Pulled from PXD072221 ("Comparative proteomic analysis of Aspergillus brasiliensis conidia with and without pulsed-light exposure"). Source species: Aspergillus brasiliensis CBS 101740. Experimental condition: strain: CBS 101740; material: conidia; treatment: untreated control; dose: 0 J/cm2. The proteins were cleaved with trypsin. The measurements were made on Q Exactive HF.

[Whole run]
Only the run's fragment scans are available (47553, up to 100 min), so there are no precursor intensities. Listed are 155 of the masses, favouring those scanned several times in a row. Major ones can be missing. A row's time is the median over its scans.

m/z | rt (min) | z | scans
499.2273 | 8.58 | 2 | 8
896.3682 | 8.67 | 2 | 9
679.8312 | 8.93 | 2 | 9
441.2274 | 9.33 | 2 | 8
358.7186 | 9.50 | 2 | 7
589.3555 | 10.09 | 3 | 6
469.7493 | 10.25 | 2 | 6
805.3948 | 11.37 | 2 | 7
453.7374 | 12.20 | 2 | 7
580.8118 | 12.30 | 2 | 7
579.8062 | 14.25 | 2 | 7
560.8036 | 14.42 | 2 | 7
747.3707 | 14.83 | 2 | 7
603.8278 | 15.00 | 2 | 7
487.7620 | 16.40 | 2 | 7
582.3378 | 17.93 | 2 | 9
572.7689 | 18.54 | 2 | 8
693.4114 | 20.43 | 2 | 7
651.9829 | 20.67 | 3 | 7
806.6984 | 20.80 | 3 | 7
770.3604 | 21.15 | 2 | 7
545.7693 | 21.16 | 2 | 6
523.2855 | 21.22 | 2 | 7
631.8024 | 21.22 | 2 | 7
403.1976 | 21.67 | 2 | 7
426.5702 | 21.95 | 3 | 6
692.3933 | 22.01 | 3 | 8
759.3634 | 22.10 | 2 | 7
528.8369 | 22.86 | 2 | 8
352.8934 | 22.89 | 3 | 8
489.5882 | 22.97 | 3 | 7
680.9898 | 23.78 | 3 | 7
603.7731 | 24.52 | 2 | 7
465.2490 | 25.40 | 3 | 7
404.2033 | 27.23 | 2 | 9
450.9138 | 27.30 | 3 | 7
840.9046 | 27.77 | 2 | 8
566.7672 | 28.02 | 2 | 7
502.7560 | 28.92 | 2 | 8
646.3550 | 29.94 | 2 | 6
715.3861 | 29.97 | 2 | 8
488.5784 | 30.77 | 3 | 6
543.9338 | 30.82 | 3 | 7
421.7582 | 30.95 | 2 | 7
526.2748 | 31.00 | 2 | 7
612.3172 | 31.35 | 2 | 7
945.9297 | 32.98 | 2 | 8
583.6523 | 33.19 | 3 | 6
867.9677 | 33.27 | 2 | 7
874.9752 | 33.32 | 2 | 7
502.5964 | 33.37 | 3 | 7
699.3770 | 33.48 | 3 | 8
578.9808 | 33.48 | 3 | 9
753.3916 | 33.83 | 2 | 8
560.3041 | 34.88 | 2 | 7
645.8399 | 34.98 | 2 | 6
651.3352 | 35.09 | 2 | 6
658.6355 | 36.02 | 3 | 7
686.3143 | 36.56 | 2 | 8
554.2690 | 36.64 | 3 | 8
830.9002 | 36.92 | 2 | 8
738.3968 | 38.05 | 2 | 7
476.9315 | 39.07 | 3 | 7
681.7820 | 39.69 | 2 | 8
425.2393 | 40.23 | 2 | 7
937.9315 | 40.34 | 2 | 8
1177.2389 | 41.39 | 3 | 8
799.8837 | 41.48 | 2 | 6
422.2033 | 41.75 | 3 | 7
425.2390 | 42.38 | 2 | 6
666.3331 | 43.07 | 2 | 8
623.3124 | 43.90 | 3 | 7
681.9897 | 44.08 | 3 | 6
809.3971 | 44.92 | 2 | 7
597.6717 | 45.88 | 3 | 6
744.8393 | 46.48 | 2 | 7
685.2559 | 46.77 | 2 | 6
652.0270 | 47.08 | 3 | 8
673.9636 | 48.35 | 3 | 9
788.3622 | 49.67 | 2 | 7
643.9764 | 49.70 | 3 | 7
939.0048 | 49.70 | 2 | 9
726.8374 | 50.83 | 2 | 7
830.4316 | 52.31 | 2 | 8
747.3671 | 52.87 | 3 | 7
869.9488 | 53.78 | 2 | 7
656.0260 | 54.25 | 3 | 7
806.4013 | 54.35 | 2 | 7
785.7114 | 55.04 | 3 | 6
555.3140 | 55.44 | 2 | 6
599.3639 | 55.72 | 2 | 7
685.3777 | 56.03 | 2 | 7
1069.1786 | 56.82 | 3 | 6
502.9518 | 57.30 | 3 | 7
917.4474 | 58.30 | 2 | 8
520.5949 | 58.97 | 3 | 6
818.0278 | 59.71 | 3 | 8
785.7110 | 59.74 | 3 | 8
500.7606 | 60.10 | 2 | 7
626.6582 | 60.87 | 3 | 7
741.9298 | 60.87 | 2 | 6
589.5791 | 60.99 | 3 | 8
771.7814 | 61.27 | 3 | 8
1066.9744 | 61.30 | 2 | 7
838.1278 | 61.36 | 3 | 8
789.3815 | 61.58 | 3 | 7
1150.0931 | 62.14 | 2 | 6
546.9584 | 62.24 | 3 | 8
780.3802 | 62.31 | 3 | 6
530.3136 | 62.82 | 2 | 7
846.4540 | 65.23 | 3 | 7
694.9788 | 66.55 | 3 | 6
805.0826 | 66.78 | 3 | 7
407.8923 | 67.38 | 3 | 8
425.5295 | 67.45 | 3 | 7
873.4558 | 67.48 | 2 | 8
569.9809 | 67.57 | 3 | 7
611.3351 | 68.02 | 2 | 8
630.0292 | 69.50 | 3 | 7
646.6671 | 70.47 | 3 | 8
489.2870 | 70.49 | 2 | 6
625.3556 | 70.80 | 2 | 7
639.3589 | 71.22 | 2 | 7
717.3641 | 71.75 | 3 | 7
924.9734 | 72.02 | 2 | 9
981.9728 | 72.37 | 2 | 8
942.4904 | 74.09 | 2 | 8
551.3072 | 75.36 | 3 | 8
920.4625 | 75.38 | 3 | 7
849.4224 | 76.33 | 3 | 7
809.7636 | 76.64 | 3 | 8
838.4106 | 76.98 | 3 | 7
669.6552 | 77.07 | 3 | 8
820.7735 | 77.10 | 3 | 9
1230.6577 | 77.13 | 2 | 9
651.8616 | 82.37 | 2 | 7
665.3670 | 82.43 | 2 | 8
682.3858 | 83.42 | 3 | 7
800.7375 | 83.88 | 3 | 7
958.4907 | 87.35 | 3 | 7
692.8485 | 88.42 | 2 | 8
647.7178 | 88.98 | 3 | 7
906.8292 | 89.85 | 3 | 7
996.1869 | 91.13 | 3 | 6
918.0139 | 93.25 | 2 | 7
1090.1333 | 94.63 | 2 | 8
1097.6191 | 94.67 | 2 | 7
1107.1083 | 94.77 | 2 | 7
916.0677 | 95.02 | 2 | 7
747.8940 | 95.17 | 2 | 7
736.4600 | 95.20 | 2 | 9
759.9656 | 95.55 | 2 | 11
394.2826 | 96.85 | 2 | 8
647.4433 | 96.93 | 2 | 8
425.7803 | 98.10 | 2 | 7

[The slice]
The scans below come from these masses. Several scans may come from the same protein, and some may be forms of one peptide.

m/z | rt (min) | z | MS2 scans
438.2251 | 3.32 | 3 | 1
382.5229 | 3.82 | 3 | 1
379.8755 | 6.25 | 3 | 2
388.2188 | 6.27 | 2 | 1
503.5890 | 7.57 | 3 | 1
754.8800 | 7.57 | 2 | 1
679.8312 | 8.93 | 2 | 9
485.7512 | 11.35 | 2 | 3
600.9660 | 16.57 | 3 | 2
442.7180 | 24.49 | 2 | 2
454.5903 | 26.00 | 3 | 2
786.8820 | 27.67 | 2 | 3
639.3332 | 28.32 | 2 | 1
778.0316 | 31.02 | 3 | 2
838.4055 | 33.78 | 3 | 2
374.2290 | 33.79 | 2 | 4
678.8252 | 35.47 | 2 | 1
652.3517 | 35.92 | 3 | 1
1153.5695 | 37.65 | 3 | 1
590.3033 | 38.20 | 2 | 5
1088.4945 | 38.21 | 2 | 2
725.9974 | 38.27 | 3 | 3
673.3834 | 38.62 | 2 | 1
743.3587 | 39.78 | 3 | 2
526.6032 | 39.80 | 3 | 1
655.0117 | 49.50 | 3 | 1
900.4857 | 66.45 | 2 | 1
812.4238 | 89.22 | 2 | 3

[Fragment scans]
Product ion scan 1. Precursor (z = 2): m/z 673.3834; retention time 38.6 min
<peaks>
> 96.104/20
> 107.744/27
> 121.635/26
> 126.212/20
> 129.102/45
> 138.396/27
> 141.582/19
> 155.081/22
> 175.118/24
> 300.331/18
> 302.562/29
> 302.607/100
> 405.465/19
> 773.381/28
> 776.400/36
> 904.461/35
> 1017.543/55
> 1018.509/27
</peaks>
Assigned peaks: y(1) = 175.118; y(8) = 776.400; y(9) = 904.461; y(10) = 1017.543
Rank 1: KSILQAAAVSMAR
Estimated probability: 0.90
Other contenders: none found

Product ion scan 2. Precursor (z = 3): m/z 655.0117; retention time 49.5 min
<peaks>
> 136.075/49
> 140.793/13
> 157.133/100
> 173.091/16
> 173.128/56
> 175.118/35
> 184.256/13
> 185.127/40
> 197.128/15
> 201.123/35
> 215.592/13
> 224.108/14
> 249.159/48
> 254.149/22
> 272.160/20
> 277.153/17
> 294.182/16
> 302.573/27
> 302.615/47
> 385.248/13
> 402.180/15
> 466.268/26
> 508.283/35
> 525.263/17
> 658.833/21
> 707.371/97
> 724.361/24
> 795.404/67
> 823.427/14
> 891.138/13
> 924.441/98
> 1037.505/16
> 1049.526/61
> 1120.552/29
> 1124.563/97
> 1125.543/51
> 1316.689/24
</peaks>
Assigned peaks: imm(Y) = 136.075; y(1) = 175.118; a(2) = 249.159; b(2) = 277.153; internal PPV = 294.182; y(3) = 466.268; y(8) 2+ = 525.263; y(11) 2+ = 658.833; y(12) 2+ = 707.371; y(6) = 823.427; y(8) = 1049.526; y(9) = 1120.552; y(11) = 1316.689
Rank 1: LYTATPPVAPELEDYKR
Estimated probability: 0.99
Other contenders: none found

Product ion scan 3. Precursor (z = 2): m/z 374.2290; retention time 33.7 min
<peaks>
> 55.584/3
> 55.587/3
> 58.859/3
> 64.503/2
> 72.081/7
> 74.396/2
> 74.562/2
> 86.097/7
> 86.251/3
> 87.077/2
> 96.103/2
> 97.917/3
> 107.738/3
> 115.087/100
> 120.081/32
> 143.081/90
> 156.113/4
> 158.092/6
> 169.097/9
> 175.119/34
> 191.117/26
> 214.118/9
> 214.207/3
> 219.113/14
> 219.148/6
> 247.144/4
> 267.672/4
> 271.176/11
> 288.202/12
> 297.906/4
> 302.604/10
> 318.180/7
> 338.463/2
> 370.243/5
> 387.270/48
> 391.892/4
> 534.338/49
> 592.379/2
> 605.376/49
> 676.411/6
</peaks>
Assigned peaks: imm(V) = 72.081; imm(L/I) = 86.097; a(2) = 115.087; imm(F) = 120.081; b(2) = 143.081; y(1)-NH3 = 158.092; y(1) = 175.119; internal AF-CO = 191.117; b(3) = 214.118; internal AF = 219.113; internal FV-CO = 219.148; internal FV = 247.144; y(4) 2+ = 267.672; y(2)-NH3 = 271.176; y(2) = 288.202; internal AFV = 318.180; y(3)-NH3 = 370.243; y(3) = 387.270; y(4) = 534.338; y(5) = 605.376; y(6) = 676.411
Rank 1: AAAFVLR
Estimated probability: 0.99
Other contenders: none found

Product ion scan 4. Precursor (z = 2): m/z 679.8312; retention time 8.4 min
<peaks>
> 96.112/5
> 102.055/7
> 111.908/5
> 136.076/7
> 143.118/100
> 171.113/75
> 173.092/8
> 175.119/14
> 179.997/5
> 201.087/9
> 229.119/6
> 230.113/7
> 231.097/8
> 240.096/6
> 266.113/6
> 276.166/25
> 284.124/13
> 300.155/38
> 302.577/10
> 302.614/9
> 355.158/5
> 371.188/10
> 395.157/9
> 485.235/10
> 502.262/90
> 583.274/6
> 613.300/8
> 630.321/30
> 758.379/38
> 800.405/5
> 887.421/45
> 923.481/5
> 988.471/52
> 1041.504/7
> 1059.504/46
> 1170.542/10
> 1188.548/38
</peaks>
Assigned peaks: imm(E) = 102.055; a(2) = 143.118; b(2) = 171.113; internal AT = 173.092; y(1) = 175.119; internal EA = 201.087; internal VE = 229.119; internal TE = 231.097; y(2) = 276.166; b(3) = 300.155; internal QPE = 355.158; b(4) = 371.188; y(4)-NH3 = 485.235; y(4) = 502.262; b(6)-H2O = 583.274; y(5) = 630.321; y(6) = 758.379; y(7) = 887.421; y(8) = 988.471; y(9)-H2O = 1041.504; y(9) = 1059.504; y(10)-H2O = 1170.542; y(10) = 1188.548
Rank 1: AVEATEQQPETR
Estimated probability: 0.99
Other contenders: none found

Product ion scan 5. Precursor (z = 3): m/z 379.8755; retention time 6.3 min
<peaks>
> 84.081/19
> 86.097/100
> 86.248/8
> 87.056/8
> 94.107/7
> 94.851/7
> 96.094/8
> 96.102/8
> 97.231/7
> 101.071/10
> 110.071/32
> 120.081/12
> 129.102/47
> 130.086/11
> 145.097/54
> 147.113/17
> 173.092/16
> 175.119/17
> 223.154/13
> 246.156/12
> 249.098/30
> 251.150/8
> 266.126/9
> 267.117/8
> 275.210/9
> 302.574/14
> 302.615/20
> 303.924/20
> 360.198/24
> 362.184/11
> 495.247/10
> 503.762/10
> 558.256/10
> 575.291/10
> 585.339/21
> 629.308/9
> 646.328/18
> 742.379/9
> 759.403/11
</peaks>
Assigned peaks: imm(L/I) = 86.097; imm(N) = 87.056; imm(Q) = 101.071; imm(H) = 110.071; y(1) = 175.119; internal HI-CO = 223.154; y(2) = 246.156; internal HI = 251.150; internal QH = 266.126; y(3) = 360.198; b(3)-NH3 = 362.184; y(9)-H2O 2+ = 503.762; y(5)-NH3 = 558.256; y(5) = 575.291; y(6)-NH3 = 629.308; y(6) = 646.328; y(7)-NH3 = 742.379; y(7) = 759.403
Rank 1: IQHIANTNAR
Estimated probability: 0.99
Other contenders: none found

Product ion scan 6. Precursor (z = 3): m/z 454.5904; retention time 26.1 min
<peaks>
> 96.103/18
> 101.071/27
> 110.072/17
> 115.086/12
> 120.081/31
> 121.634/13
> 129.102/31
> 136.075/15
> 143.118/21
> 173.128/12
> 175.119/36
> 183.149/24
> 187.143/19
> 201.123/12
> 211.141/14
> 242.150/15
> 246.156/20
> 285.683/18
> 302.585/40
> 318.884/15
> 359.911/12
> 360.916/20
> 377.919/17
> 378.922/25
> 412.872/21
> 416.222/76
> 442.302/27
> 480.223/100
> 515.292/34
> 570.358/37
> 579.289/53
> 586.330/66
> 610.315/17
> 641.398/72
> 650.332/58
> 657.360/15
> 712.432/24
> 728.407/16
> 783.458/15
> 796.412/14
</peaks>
Assigned peaks: imm(Q) = 101.071; internal SI-CO = 173.128; y(1) = 175.119; internal SI = 201.123; internal LQ = 242.150; y(2) = 246.156; b(5) 2+ = 285.683; y(4)-CH4SO = 416.222; b(4) = 442.302; y(4) = 480.223; y(5)-CH4SO = 515.292; b(5) = 570.358; y(5) = 579.289; y(6)-CH4SO = 586.330; b(6) = 641.398; y(6) = 650.332; b(7) = 712.432; y(8)-CH4SO = 728.407; b(8) = 783.458
Rank 1: KSILQAAAVSM[+15.9949]AR
Estimated probability: 0.99
Other contenders: none found

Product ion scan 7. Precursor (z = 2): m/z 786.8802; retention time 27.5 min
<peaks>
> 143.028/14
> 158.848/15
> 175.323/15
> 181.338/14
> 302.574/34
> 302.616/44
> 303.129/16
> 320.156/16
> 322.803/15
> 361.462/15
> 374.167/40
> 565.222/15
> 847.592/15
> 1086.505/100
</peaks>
Assigned peaks: b(3) = 303.129; b(4) = 374.167; y(10) = 1086.505
Rank 1: SSQAIPTPGAETEER
Estimated probability: 0.60
Other contenders: none found

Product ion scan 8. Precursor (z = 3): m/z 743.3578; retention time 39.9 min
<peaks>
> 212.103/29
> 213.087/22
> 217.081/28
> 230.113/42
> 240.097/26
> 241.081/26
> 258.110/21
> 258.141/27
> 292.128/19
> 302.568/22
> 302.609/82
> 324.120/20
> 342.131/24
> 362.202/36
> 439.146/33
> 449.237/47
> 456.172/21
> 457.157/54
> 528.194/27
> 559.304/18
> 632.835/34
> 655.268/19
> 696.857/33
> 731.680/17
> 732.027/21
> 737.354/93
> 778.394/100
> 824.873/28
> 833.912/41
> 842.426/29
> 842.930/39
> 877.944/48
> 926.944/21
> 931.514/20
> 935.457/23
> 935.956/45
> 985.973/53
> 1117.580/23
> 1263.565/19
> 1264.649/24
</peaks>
Assigned peaks: internal TD = 217.081; a(2) = 230.113; b(2)-H2O = 240.097; b(2)-NH3 = 241.081; b(2) = 258.110; y(2)-NH3 = 258.141; internal QY = 292.128; b(3)-NH3 = 342.131; y(3) = 362.202; y(4) = 449.237; b(4)-H2O = 456.172; b(4)-NH3 = 457.157; b(5)-NH3 = 528.194; y(10) 2+ = 559.304; y(11) 2+ = 632.835; b(6)-H2O = 655.268; y(12) 2+ = 696.857; p-H2O 3+ = 737.354; y(13) 2+ = 778.394; b(14)-H2O 2+ = 824.873; y(14)-NH3 2+ = 833.912; y(14) 2+ = 842.426; y(14) 2+ isotope = 842.930; y(15) 2+ = 877.944; y(16)-NH3 2+ = 926.944; y(8) = 931.514; y(16) 2+ = 935.457; y(16) 2+ isotope = 935.956; y(17) 2+ = 985.973; y(10) = 1117.580; y(11) = 1264.649
Rank 1: QETDAQYQFADRVNISSQK
Estimated probability: 0.99
Other contenders: none found

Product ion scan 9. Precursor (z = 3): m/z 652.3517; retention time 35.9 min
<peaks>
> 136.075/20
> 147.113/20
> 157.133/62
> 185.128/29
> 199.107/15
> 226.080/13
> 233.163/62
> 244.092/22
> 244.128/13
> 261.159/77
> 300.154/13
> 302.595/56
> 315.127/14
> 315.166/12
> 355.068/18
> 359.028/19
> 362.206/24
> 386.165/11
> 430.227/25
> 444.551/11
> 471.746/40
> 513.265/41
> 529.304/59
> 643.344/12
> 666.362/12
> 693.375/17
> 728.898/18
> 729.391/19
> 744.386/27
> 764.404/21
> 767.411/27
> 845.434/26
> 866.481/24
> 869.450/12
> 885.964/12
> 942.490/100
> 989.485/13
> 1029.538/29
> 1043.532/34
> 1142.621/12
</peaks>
Assigned peaks: imm(Y) = 136.075; y(1) = 147.113; a(2) = 157.133; b(2) = 185.128; internal AAT = 244.128; b(3) = 300.154; internal ADQ = 315.127; internal AATA = 315.166; internal ADQA = 386.165; y(4) = 529.304; y(5) = 666.362; y(12) 2+ = 693.375; y(13) 2+ = 728.898; y(14) 2+ = 764.404; y(6) = 767.411; y(7) = 866.481; y(16) 2+ = 885.964; y(8) = 1029.538; y(9) = 1142.621
Rank 1: LADQAATAALYVTHPERK
Estimated probability: 0.99
Other contenders: none found

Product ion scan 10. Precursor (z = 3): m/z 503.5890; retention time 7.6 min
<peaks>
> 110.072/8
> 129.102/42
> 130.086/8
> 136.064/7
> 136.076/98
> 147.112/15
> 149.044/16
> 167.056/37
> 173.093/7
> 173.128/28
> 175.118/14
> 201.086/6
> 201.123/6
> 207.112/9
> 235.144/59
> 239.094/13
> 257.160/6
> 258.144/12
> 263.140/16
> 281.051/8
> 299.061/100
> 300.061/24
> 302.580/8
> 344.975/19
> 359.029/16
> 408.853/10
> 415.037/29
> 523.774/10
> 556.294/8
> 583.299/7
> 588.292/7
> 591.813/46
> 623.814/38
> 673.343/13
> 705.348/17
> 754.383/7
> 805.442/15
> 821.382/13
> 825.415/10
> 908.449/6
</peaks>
Assigned peaks: y(1)-H2O = 129.102; y(1)-NH3 = 130.086; imm(Y) = 136.076; y(1) = 147.112; a(2) = 235.144; y(2)-H2O = 257.160; y(2)-NH3 = 258.144; b(2) = 263.140; y(10) 2+ = 523.774; y(11)-CH4SO 2+ = 556.294; y(11) 2+ = 588.292; y(12)-CH4SO 2+ = 591.813; y(12) 2+ = 623.814; y(13)-CH4SO 2+ = 673.343; y(13) 2+ = 705.348
Rank 1: VYAETGRAPAAM[+15.9949]QK
Estimated probability: 0.90
Other contenders: none found

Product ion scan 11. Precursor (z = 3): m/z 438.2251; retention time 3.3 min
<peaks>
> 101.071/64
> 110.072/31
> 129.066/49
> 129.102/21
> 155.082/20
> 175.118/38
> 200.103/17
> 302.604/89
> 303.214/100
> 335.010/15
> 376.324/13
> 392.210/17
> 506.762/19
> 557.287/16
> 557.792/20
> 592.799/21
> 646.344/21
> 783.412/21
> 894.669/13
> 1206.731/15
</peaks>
Assigned peaks: a(2) = 101.071; imm(H) = 110.072; b(2) = 129.066; y(1) = 175.118; b(3) = 200.103; y(2) = 303.214; y(6) 2+ = 392.210; y(8) 2+ = 506.762; y(9) 2+ = 557.287; y(9) 2+ isotope = 557.792; y(10) 2+ = 592.799; y(5) = 646.344; y(6) = 783.412
Rank 1: GAATTQHVEDKR
Estimated probability: 0.99
Other contenders: none found

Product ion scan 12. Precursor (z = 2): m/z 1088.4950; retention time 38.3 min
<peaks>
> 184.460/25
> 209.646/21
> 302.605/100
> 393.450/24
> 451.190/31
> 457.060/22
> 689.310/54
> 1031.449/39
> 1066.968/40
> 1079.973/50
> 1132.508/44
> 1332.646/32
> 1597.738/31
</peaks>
Assigned peaks: b(4) = 451.190; y(7) = 689.310; p-NH3 2+ = 1079.973; y(12) = 1132.508; y(14) = 1332.646; b(16)-H2O = 1597.738
Rank 1: TPDHETYTVTGAVDGAADEAR
Estimated probability: 0.60
Other contenders: none found

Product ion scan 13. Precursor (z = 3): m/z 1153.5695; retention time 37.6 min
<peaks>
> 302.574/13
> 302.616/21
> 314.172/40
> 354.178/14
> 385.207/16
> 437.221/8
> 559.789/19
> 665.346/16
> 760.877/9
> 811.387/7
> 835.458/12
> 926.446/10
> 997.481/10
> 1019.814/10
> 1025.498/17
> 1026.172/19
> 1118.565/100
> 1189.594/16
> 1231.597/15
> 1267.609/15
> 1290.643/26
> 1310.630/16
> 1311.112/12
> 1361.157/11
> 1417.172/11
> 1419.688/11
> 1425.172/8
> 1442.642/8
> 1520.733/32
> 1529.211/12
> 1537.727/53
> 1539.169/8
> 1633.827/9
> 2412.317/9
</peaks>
Assigned peaks: b(3) = 314.172; internal PQQ = 354.178; b(4) = 385.207; y(11) 2+ = 559.789; y(6) = 665.346; y(15) 2+ = 760.877; y(8) = 835.458; b(9) = 926.446; b(10) = 997.481; y(11) = 1118.565; y(12) = 1189.594; y(26) 2+ = 1231.597; y(13) = 1290.643; b(14) = 1310.630; y(29) 2+ = 1361.157; y(14) = 1419.688; y(30) 2+ = 1425.172; y(15) = 1520.733; y(32)-NH3 2+ = 1529.211; y(32) 2+ = 1537.727; y(16) = 1633.827
Rank 1: AEIAPQQTSAGGAQATNTGAITETAPGEAVSKSESK
Estimated probability: 0.90
Other contenders: none found

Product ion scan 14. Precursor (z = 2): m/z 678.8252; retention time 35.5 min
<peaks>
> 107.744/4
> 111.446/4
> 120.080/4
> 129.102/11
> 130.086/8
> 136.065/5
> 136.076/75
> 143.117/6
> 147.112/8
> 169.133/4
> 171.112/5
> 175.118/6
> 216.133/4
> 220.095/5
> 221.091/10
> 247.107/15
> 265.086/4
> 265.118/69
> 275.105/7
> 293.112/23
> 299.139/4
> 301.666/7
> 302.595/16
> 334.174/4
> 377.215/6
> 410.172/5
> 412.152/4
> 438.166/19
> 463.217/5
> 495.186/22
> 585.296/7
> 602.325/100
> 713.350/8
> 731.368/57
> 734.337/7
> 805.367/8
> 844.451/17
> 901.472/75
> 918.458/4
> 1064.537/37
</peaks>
Assigned peaks: imm(Y) = 136.076; internal GI-CO = 143.117; internal GI = 171.112; y(1) = 175.118; internal YG = 221.091; a(2) = 265.118; b(2)-H2O = 275.105; b(2) = 293.112; y(5) 2+ = 301.666; internal YGI = 334.174; y(3) = 377.215; b(3)-H2O = 438.166; internal YGIE = 463.217; b(4)-H2O = 495.186; y(5)-NH3 = 585.296; y(5) = 602.325; y(6)-H2O = 713.350; y(6) = 731.368; y(7) = 844.451; y(8) = 901.472; y(9) = 1064.537
Rank 1: EYYGIEPQTTR
Estimated probability: 0.99
Other contenders: none found

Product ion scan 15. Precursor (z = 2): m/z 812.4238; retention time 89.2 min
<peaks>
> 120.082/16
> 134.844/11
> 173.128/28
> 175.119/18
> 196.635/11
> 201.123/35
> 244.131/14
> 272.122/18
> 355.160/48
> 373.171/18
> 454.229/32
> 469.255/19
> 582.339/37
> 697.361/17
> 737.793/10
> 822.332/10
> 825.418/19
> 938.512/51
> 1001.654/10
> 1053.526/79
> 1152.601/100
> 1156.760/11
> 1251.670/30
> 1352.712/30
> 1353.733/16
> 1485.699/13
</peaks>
Assigned peaks: no ion series assigned
Rank 1: no reliable match

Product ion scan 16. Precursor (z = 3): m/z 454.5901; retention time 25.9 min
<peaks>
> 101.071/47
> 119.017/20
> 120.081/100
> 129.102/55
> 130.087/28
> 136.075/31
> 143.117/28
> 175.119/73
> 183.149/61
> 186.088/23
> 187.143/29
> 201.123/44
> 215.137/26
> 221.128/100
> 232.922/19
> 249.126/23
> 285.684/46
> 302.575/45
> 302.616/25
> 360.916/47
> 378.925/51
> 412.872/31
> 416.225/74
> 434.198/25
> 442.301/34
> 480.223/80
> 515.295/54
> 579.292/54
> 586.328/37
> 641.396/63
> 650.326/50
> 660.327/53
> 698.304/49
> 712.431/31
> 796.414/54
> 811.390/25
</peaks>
The same precursor as scan 6 and at about the same time. The peaks in common include scan 6's b(4), b(5) 2+, b(6), b(7), y(1), y(4), y(5) and y(6).
Assigned peaks: imm(Q) = 101.071; y(1) = 175.119; b(5) 2+ = 285.684; y(4)-CH4SO = 416.225; b(4) = 442.301; y(4) = 480.223; y(5)-CH4SO = 515.295; y(5) = 579.292; y(6)-CH4SO = 586.328; b(6) = 641.396; y(6) = 650.326; b(7) = 712.431
Rank 1: KSILQAAAVSM[+15.9949]AR
Estimated probability: 0.99
Other contenders: none found

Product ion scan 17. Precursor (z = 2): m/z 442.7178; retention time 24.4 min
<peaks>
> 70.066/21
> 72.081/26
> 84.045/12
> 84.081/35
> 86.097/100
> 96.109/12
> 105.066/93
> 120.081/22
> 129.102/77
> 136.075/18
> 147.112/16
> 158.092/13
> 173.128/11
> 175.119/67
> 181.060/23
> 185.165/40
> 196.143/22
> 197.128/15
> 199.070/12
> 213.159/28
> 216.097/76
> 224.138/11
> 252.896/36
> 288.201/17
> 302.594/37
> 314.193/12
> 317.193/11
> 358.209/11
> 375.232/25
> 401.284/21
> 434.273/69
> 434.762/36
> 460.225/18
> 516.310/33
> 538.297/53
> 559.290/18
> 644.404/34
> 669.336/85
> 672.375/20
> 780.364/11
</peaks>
Assigned peaks: imm(Q-NH3) = 84.045; imm(L/I) = 86.097; imm(Y) = 136.075; y(1)-NH3 = 158.092; y(1) = 175.119; b(2)-NH3 = 199.070; b(2) = 216.097; y(2) = 288.201; y(3)-NH3 = 358.209; y(3) = 375.232; y(4) = 538.297; y(5) = 669.336; y(6)-NH3 = 780.364
Rank 1: SQMYSLR
Estimated probability: 0.99
Other contenders: none found

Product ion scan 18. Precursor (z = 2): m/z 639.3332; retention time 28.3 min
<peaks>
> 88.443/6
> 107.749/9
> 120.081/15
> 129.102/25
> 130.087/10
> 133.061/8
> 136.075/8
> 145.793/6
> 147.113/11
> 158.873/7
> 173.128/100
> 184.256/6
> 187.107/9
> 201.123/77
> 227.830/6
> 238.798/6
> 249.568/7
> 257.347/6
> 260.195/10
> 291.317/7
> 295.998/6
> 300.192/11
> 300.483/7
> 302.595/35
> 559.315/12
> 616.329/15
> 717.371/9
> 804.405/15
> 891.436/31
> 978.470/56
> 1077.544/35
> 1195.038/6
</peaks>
Assigned peaks: y(1)-H2O = 129.102; y(1)-NH3 = 130.087; y(1) = 147.113; a(2) = 173.128; internal VS = 187.107; b(2) = 201.123; y(2) = 260.195; b(3) = 300.192; y(5) = 559.315; y(6) = 616.329; y(7) = 717.371; y(8) = 804.405; y(9) = 891.436; y(10) = 978.470; y(11) = 1077.544
Rank 1: SIVSSSTGPSDLK
Estimated probability: 0.99
Other contenders: none found

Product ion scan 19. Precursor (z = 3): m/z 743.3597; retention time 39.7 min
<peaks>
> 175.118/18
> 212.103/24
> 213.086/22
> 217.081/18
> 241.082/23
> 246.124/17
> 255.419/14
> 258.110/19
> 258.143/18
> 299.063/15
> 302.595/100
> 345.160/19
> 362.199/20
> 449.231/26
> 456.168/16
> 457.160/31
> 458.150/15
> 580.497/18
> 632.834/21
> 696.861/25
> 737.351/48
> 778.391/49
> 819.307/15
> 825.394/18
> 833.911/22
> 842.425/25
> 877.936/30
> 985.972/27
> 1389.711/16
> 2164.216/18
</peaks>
The same precursor as scan 8 and at about the same time. The peaks in common include that scan's y(3), y(4), y(11) 2+, y(12) 2+, y(13) 2+, y(14) 2+, y(15) 2+ and y(17) 2+.
Assigned peaks: internal TD = 217.081; b(2)-NH3 = 241.082; b(2) = 258.110; y(2)-NH3 = 258.143; y(3) = 362.199; y(4) = 449.231; b(4)-H2O = 456.168; b(4)-NH3 = 457.160; y(11) 2+ = 632.834; y(12) 2+ = 696.861; p-H2O 3+ = 737.351; y(13) 2+ = 778.391; b(7)-NH3 = 819.307; y(14)-NH3 2+ = 833.911; y(14) 2+ = 842.425; y(15) 2+ = 877.936; y(17) 2+ = 985.972
Rank 1: QETDAQYQFADRVNISSQK
Estimated probability: 0.90
Other contenders: none found

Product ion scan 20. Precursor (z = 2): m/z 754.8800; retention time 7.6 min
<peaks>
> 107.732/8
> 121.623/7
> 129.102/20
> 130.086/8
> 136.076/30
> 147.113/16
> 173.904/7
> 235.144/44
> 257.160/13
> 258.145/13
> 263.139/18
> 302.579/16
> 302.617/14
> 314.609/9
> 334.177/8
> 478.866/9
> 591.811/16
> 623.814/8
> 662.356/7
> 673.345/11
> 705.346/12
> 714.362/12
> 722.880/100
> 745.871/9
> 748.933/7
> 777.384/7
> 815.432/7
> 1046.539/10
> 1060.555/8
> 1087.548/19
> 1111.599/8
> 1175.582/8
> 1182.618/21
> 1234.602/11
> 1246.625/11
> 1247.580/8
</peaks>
Same neutral mass as scan 10, at another charge and at about the same time. Shared peaks include scan 10's b(2), y(1), y(12) 2+ and y(13) 2+.
Assigned peaks: y(1)-H2O = 129.102; y(1)-NH3 = 130.086; imm(Y) = 136.076; y(1) = 147.113; a(2) = 235.144; y(2)-H2O = 257.160; y(2)-NH3 = 258.145; b(2) = 263.139; b(3) = 334.177; y(12)-CH4SO 2+ = 591.811; y(12) 2+ = 623.814; y(13)-CH4SO 2+ = 673.345; y(13) 2+ = 705.346; p-CH4SO 2+ = 722.880; p-H2O 2+ = 745.871; b(7) = 777.384; y(10) = 1046.539; b(11) = 1087.548; y(11) = 1175.582; y(12)-CH4SO = 1182.618; y(12) = 1246.625
Rank 1: VYAETGRAPAAM[+15.9949]QK
Estimated probability: 0.99
Other contenders: none found

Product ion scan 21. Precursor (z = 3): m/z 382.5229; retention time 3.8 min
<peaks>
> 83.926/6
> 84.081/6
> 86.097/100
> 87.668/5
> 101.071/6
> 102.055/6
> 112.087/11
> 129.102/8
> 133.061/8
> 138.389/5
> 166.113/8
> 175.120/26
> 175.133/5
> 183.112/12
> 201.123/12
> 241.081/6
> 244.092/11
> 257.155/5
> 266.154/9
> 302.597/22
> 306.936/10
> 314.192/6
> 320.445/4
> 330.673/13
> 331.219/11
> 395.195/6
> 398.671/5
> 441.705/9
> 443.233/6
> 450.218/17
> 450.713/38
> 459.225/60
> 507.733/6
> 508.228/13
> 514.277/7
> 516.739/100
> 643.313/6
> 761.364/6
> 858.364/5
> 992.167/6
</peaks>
Assigned peaks: imm(L/I) = 86.097; imm(Q) = 101.071; imm(E) = 102.055; imm(R-NH3) = 112.087; y(2) 2+ = 166.113; y(1) = 175.120; a(2) = 201.123; internal DQ = 244.092; y(4) 2+ = 266.154; y(2)-NH3 = 314.192; y(5) 2+ = 330.673; y(2) = 331.219; y(6) 2+ = 395.195; y(3)-NH3 = 443.233; y(7)-H2O 2+ = 450.218; y(7)-NH3 2+ = 450.713; y(7) 2+ = 459.225; y(8)-H2O 2+ = 507.733; y(8)-NH3 2+ = 508.228; y(4)-NH3 = 514.277; y(8) 2+ = 516.739; y(5)-NH3 = 643.313
Rank 1: LDQEEAERR
Estimated probability: 0.99
Other contenders: none found

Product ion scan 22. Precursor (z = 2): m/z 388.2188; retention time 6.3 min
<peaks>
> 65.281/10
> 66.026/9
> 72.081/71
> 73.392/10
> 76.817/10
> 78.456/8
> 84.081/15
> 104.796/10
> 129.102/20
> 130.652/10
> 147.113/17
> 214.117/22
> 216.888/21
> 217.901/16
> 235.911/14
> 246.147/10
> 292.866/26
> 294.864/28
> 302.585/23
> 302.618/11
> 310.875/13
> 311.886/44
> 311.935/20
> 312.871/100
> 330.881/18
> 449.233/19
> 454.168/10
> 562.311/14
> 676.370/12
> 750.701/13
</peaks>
Assigned peaks: imm(V) = 72.081; imm(K-NH3) = 84.081; y(1)-H2O = 129.102; y(1) = 147.113; b(2) = 214.117; y(4) = 449.233; y(5) = 562.311; y(6) = 676.370
Rank 1: VNISSQK
Estimated probability: 0.98
Other contenders: none found

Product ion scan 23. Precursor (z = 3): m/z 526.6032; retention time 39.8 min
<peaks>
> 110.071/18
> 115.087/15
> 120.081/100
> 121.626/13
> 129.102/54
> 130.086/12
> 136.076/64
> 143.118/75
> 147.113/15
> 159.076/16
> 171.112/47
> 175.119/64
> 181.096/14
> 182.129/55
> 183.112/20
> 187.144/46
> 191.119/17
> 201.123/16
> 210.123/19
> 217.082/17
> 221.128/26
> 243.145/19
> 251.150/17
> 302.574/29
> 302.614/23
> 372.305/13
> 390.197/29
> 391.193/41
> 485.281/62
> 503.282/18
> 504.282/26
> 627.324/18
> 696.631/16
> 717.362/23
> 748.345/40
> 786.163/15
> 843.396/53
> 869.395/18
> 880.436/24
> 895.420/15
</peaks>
Assigned peaks: imm(F) = 120.081; y(1) = 175.119; b(4) 2+ = 243.145; y(3) = 391.193; b(4) = 485.281; y(4) = 504.282; y(6) = 748.345; y(7) = 895.420
Rank 1: SRLQPTFDEITDR
Estimated probability: 0.99
Other contenders: none found

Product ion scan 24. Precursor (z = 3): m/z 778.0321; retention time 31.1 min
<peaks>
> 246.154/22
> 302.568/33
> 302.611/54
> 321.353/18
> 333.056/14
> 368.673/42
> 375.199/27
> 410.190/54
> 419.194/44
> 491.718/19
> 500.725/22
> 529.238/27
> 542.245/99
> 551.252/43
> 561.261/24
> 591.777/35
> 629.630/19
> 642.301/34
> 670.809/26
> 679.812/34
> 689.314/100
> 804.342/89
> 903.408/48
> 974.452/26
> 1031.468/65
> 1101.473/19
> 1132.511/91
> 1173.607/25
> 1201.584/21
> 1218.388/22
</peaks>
Assigned peaks: y(2) = 246.154; b(6) 2+ = 368.673; y(3) = 375.199; b(7)-H2O 2+ = 410.190; b(7) 2+ = 419.194; b(8)-H2O 2+ = 491.718; b(8) 2+ = 500.725; b(9)-H2O 2+ = 542.245; b(9) 2+ = 551.252; y(5) = 561.261; b(10)-H2O 2+ = 591.777; b(11)-H2O 2+ = 642.301; b(12)-H2O 2+ = 670.809; b(12) 2+ = 679.812; y(7) = 689.314; y(8) = 804.342; y(9) = 903.408; y(10) = 974.452; y(11) = 1031.468; b(9) = 1101.473; y(12) = 1132.511
Rank 1: RTPDHETYTVTGAVDGAADEAR
Estimated probability: 0.99
Other contenders: none found

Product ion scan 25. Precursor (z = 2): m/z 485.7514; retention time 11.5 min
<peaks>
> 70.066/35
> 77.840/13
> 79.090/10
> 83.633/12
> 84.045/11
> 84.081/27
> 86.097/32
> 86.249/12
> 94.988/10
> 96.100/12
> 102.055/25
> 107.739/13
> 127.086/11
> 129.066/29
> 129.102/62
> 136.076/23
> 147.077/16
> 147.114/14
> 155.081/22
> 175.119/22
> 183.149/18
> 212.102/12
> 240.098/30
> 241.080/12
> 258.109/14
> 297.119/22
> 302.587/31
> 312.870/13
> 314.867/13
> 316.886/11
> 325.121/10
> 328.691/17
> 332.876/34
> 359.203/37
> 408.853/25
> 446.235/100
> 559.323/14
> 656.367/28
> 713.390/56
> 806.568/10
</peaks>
Assigned peaks: imm(P) = 70.066; imm(E-H2O) = 84.045; imm(L/I) = 86.097; a(1) = 102.055; internal GP-CO = 127.086; internal GP = 155.081; y(1) = 175.119; b(2)-H2O = 240.098; b(2)-NH3 = 241.080; b(2) = 258.109; b(3)-H2O = 297.119; y(6) 2+ = 328.691; y(3) = 359.203; y(4) = 446.235; y(5) = 559.323; y(6) = 656.367; y(7) = 713.390
Rank 1: EQGPISPSR
Estimated probability: 0.99
Other contenders: none found

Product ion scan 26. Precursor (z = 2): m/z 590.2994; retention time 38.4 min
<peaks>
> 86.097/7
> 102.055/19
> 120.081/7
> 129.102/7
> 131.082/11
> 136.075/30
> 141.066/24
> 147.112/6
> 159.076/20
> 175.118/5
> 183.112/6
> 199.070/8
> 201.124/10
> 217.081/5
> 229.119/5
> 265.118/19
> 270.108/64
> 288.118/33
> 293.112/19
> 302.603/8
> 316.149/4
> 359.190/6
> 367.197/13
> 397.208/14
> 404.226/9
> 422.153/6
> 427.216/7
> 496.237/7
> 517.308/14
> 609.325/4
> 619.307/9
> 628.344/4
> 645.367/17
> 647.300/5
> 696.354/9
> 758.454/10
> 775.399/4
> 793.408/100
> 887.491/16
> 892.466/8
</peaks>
Assigned peaks: imm(L/I) = 86.097; imm(E) = 102.055; y(1)-H2O = 129.102; a(2) = 131.082; imm(Y) = 136.075; b(2)-H2O = 141.066; y(1) = 147.112; b(2) = 159.076; internal SL-H2O = 183.112; internal SE-H2O = 199.070; internal SL = 201.124; internal SE = 217.081; internal EV = 229.119; b(3)-H2O = 270.108; b(3) = 288.118; internal SEV = 316.149; y(3) = 367.197; y(7) 2+ = 397.208; internal PSLE = 427.216; y(4) = 496.237; y(5) = 609.325; internal PSLEGY = 647.300; y(6) = 696.354; y(7)-H2O = 775.399; y(7) = 793.408
Rank 1: ASEVPSLEGYK
Estimated probability: 0.99
Other contenders: none found
Apparently also in the isolation window: YEELQITAGR, 2+, precursor 590.30. Ions: y(1) = 175.118; b(2) = 293.112; y(4) = 404.226; b(3) = 422.153; y(5) = 517.308; y(6) = 645.367; y(7) = 758.454; y(8) = 887.491

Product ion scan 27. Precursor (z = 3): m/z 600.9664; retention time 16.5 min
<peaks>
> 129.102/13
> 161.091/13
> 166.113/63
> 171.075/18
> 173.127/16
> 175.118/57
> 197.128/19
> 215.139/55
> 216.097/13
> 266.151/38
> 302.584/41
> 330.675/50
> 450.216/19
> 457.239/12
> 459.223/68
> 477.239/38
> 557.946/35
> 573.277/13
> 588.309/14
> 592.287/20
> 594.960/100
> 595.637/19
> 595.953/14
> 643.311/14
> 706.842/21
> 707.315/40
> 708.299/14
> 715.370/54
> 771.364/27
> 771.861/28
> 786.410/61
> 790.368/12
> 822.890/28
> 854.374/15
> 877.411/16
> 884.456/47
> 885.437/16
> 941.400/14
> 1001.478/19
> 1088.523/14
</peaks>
Relative to scan 21, this peptide measures about 655.33 Da heavier. Shared peaks include scan 21's y(1), y(2) 2+, y(4) 2+, y(5) 2+ and y(7) 2+.
Assigned peaks: y(2) 2+ = 166.113; y(1) = 175.118; a(2) = 215.139; y(4) 2+ = 266.151; y(5) 2+ = 330.675; y(7)-H2O 2+ = 450.216; y(7) 2+ = 459.223; y(11) 3+ = 477.239; y(9) 2+ = 573.277; p-H2O 3+ = 594.960; y(5)-NH3 = 643.311; y(11)-NH3 2+ = 706.842; y(11) 2+ = 715.370; y(6)-H2O = 771.364; b(7) = 884.456
Rank 1: EIEQRLDQEEAERR
Estimated probability: 0.99
Other contenders: none found

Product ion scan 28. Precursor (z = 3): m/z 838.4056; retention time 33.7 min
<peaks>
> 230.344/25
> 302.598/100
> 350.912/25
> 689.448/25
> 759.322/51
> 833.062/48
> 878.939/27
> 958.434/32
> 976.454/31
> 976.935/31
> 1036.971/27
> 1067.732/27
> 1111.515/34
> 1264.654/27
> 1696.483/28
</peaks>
Assigned peaks: b(6) = 759.322; b(8) = 958.434; b(16) 2+ = 976.454; b(19)-NH3 2+ = 1111.515; y(11) = 1264.654
Rank 1: ERQETDAQYQFADRVNISSQK
Estimated probability: 0.60
Other contenders: none found

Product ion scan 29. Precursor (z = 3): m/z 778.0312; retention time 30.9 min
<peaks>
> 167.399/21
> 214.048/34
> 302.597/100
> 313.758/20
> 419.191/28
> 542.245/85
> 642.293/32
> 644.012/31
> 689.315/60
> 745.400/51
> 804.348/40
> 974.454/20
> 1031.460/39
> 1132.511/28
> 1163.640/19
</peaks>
The same precursor as scan 24 and at about the same time. Shared peaks include that scan's b(7) 2+, y(7), y(8), y(10), y(11) and y(12).
Assigned peaks: b(7) 2+ = 419.191; b(9)-H2O 2+ = 542.245; b(11)-H2O 2+ = 642.293; y(7) = 689.315; y(8) = 804.348; y(10) = 974.454; y(11) = 1031.460; y(12) = 1132.511
Rank 1: RTPDHETYTVTGAVDGAADEAR
Estimated probability: 0.90
Other contenders: none found

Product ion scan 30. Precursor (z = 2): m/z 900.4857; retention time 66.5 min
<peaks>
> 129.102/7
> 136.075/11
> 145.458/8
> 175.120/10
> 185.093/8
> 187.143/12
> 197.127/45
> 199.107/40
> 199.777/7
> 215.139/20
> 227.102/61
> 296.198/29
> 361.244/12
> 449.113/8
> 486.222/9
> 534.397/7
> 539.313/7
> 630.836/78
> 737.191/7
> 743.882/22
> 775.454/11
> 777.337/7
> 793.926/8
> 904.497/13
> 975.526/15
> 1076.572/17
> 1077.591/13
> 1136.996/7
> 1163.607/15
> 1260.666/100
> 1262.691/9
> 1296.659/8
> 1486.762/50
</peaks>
Assigned peaks: y(1)-H2O = 129.102; internal PS = 185.093; a(2) = 187.143; b(2)-H2O = 197.127; internal PE-CO = 199.107; b(2) = 215.139; internal PE = 227.102; b(3)-H2O = 296.198; y(3) = 361.244; internal PSTAE = 486.222; y(12) 2+ = 630.836; y(14) 2+ = 743.882; y(7) = 775.454; y(8) = 904.497; y(9) = 975.526; y(10) = 1076.572; y(11) = 1163.607; y(12) = 1260.666; y(14) = 1486.762
Rank 1: LTVPEPSTAETELATLK
Estimated probability: 0.99
Other contenders: none found

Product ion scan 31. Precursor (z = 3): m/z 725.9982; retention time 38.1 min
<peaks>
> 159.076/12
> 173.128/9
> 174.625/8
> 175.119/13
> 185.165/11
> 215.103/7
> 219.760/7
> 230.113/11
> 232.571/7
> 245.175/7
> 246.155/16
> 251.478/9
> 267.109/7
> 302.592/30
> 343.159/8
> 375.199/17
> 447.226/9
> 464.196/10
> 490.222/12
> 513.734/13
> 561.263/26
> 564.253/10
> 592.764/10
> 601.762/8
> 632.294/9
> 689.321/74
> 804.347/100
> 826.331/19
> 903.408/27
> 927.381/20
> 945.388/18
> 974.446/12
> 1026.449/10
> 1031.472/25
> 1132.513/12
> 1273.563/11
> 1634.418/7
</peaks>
Compared with scan 29, the neutral mass is about 156.10 Da lighter. Recurring here: scan 29's y(7), y(8), y(10), y(11) and y(12).
Assigned peaks: internal TG = 159.076; y(1) = 175.119; internal VD = 215.103; internal TGA = 230.113; y(2) = 246.155; internal HE = 267.109; internal GAVD = 343.159; y(3) = 375.199; b(8)-H2O 2+ = 464.196; y(4) = 490.222; b(9)-H2O 2+ = 513.734; y(5) = 561.263; b(10)-H2O 2+ = 564.253; b(11)-H2O 2+ = 592.764; b(11) 2+ = 601.762; y(6) = 632.294; y(7) = 689.321; y(8) = 804.347; b(7)-H2O = 826.331; y(9) = 903.408; b(8)-H2O = 927.381; b(8) = 945.388; y(10) = 974.446; b(9)-H2O = 1026.449; y(11) = 1031.472; y(12) = 1132.513; b(12) = 1273.563
Rank 1: TPDHETYTVTGAVDGAADEAR
Estimated probability: 0.99
Other contenders: none found

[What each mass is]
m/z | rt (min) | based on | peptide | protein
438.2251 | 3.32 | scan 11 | GAATTQHVEDKR | Eisosome protein 1 (A0A1L9UGF9)
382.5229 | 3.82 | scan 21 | LDQEEAERR | Eisosome protein 1 (A0A1L9UGF9)
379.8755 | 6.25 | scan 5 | IQHIANTNAR | Eisosome protein 1 (A0A1L9UGF9)
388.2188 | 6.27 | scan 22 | VNISSQK | Eisosome protein 1 (A0A1L9UGF9)
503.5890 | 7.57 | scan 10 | VYAETGRAPAAM[+15.9949]QK | Eisosome protein 1 (A0A1L9UGF9)
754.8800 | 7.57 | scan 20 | VYAETGRAPAAM[+15.9949]QK | Eisosome protein 1 (A0A1L9UGF9)
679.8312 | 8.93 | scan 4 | AVEATEQQPETR | Eisosome protein 1 (A0A1L9UGF9)
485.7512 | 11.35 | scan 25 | EQGPISPSR | Eisosome protein 1 (A0A1L9UGF9)
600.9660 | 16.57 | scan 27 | EIEQRLDQEEAERR | Eisosome protein 1 (A0A1L9UGF9)
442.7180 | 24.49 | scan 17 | SQMYSLR | Eisosome protein 1 (A0A1L9UGF9)
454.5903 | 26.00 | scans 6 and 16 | KSILQAAAVSM[+15.9949]AR | Eisosome protein 1 (A0A1L9UGF9)
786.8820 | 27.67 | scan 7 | SSQAIPTPGAETEER (uncertain) | Eisosome protein 1 (A0A1L9UGF9), if the peptide is right
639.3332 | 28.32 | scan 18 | SIVSSSTGPSDLK | Eisosome protein 1 (A0A1L9UGF9)
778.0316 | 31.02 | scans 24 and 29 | RTPDHETYTVTGAVDGAADEAR | Eisosome protein 1 (A0A1L9UGF9)
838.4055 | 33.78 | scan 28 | ERQETDAQYQFADRVNISSQK (uncertain) | Eisosome protein 1 (A0A1L9UGF9), if the peptide is right
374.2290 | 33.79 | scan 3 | AAAFVLR | Eisosome protein 1 (A0A1L9UGF9)
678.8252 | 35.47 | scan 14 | EYYGIEPQTTR | Eisosome protein 1 (A0A1L9UGF9)
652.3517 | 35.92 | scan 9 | LADQAATAALYVTHPERK | Eisosome protein 1 (A0A1L9UGF9)
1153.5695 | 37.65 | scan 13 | AEIAPQQTSAGGAQATNTGAITETAPGEAVSKSESK | Eisosome protein 1 (A0A1L9UGF9)
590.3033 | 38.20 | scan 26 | ASEVPSLEGYK | Eisosome protein 1 (A0A1L9UGF9)
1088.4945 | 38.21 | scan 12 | TPDHETYTVTGAVDGAADEAR (uncertain) | Eisosome protein 1 (A0A1L9UGF9), if the peptide is right
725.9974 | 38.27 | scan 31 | TPDHETYTVTGAVDGAADEAR | Eisosome protein 1 (A0A1L9UGF9)
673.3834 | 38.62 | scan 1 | KSILQAAAVSMAR | Eisosome protein 1 (A0A1L9UGF9)
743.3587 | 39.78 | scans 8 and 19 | QETDAQYQFADRVNISSQK | Eisosome protein 1 (A0A1L9UGF9)
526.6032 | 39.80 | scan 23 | SRLQPTFDEITDR | Eisosome protein 1 (A0A1L9UGF9)
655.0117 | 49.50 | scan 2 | LYTATPPVAPELEDYKR | Eisosome protein 1 (A0A1L9UGF9)
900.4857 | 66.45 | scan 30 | LTVPEPSTAETELATLK | Eisosome protein 1 (A0A1L9UGF9)
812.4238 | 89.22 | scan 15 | unlabelled | -

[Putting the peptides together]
- Scans 1, 2, 3, 4, 5, 6, 8, 9, 10, 11, 13, 14, 16, 17, 18, 19, 20, 21, 22, 23, 24, 25, 26, 27, 29, 30 and 31: 22 peptides of Eisosome protein 1 (ASPBRDRAFT_45014, A0A1L9UGF9). These scans cover residues 24-58, 87-116, 120-132, 199-238, 248-256, 301-311, 340-346, 382-395, 409-427, 440-452, 460-473, 515-572 and 632-643 of its 856 residues. Scans 7, 12 and 28 may belong here too.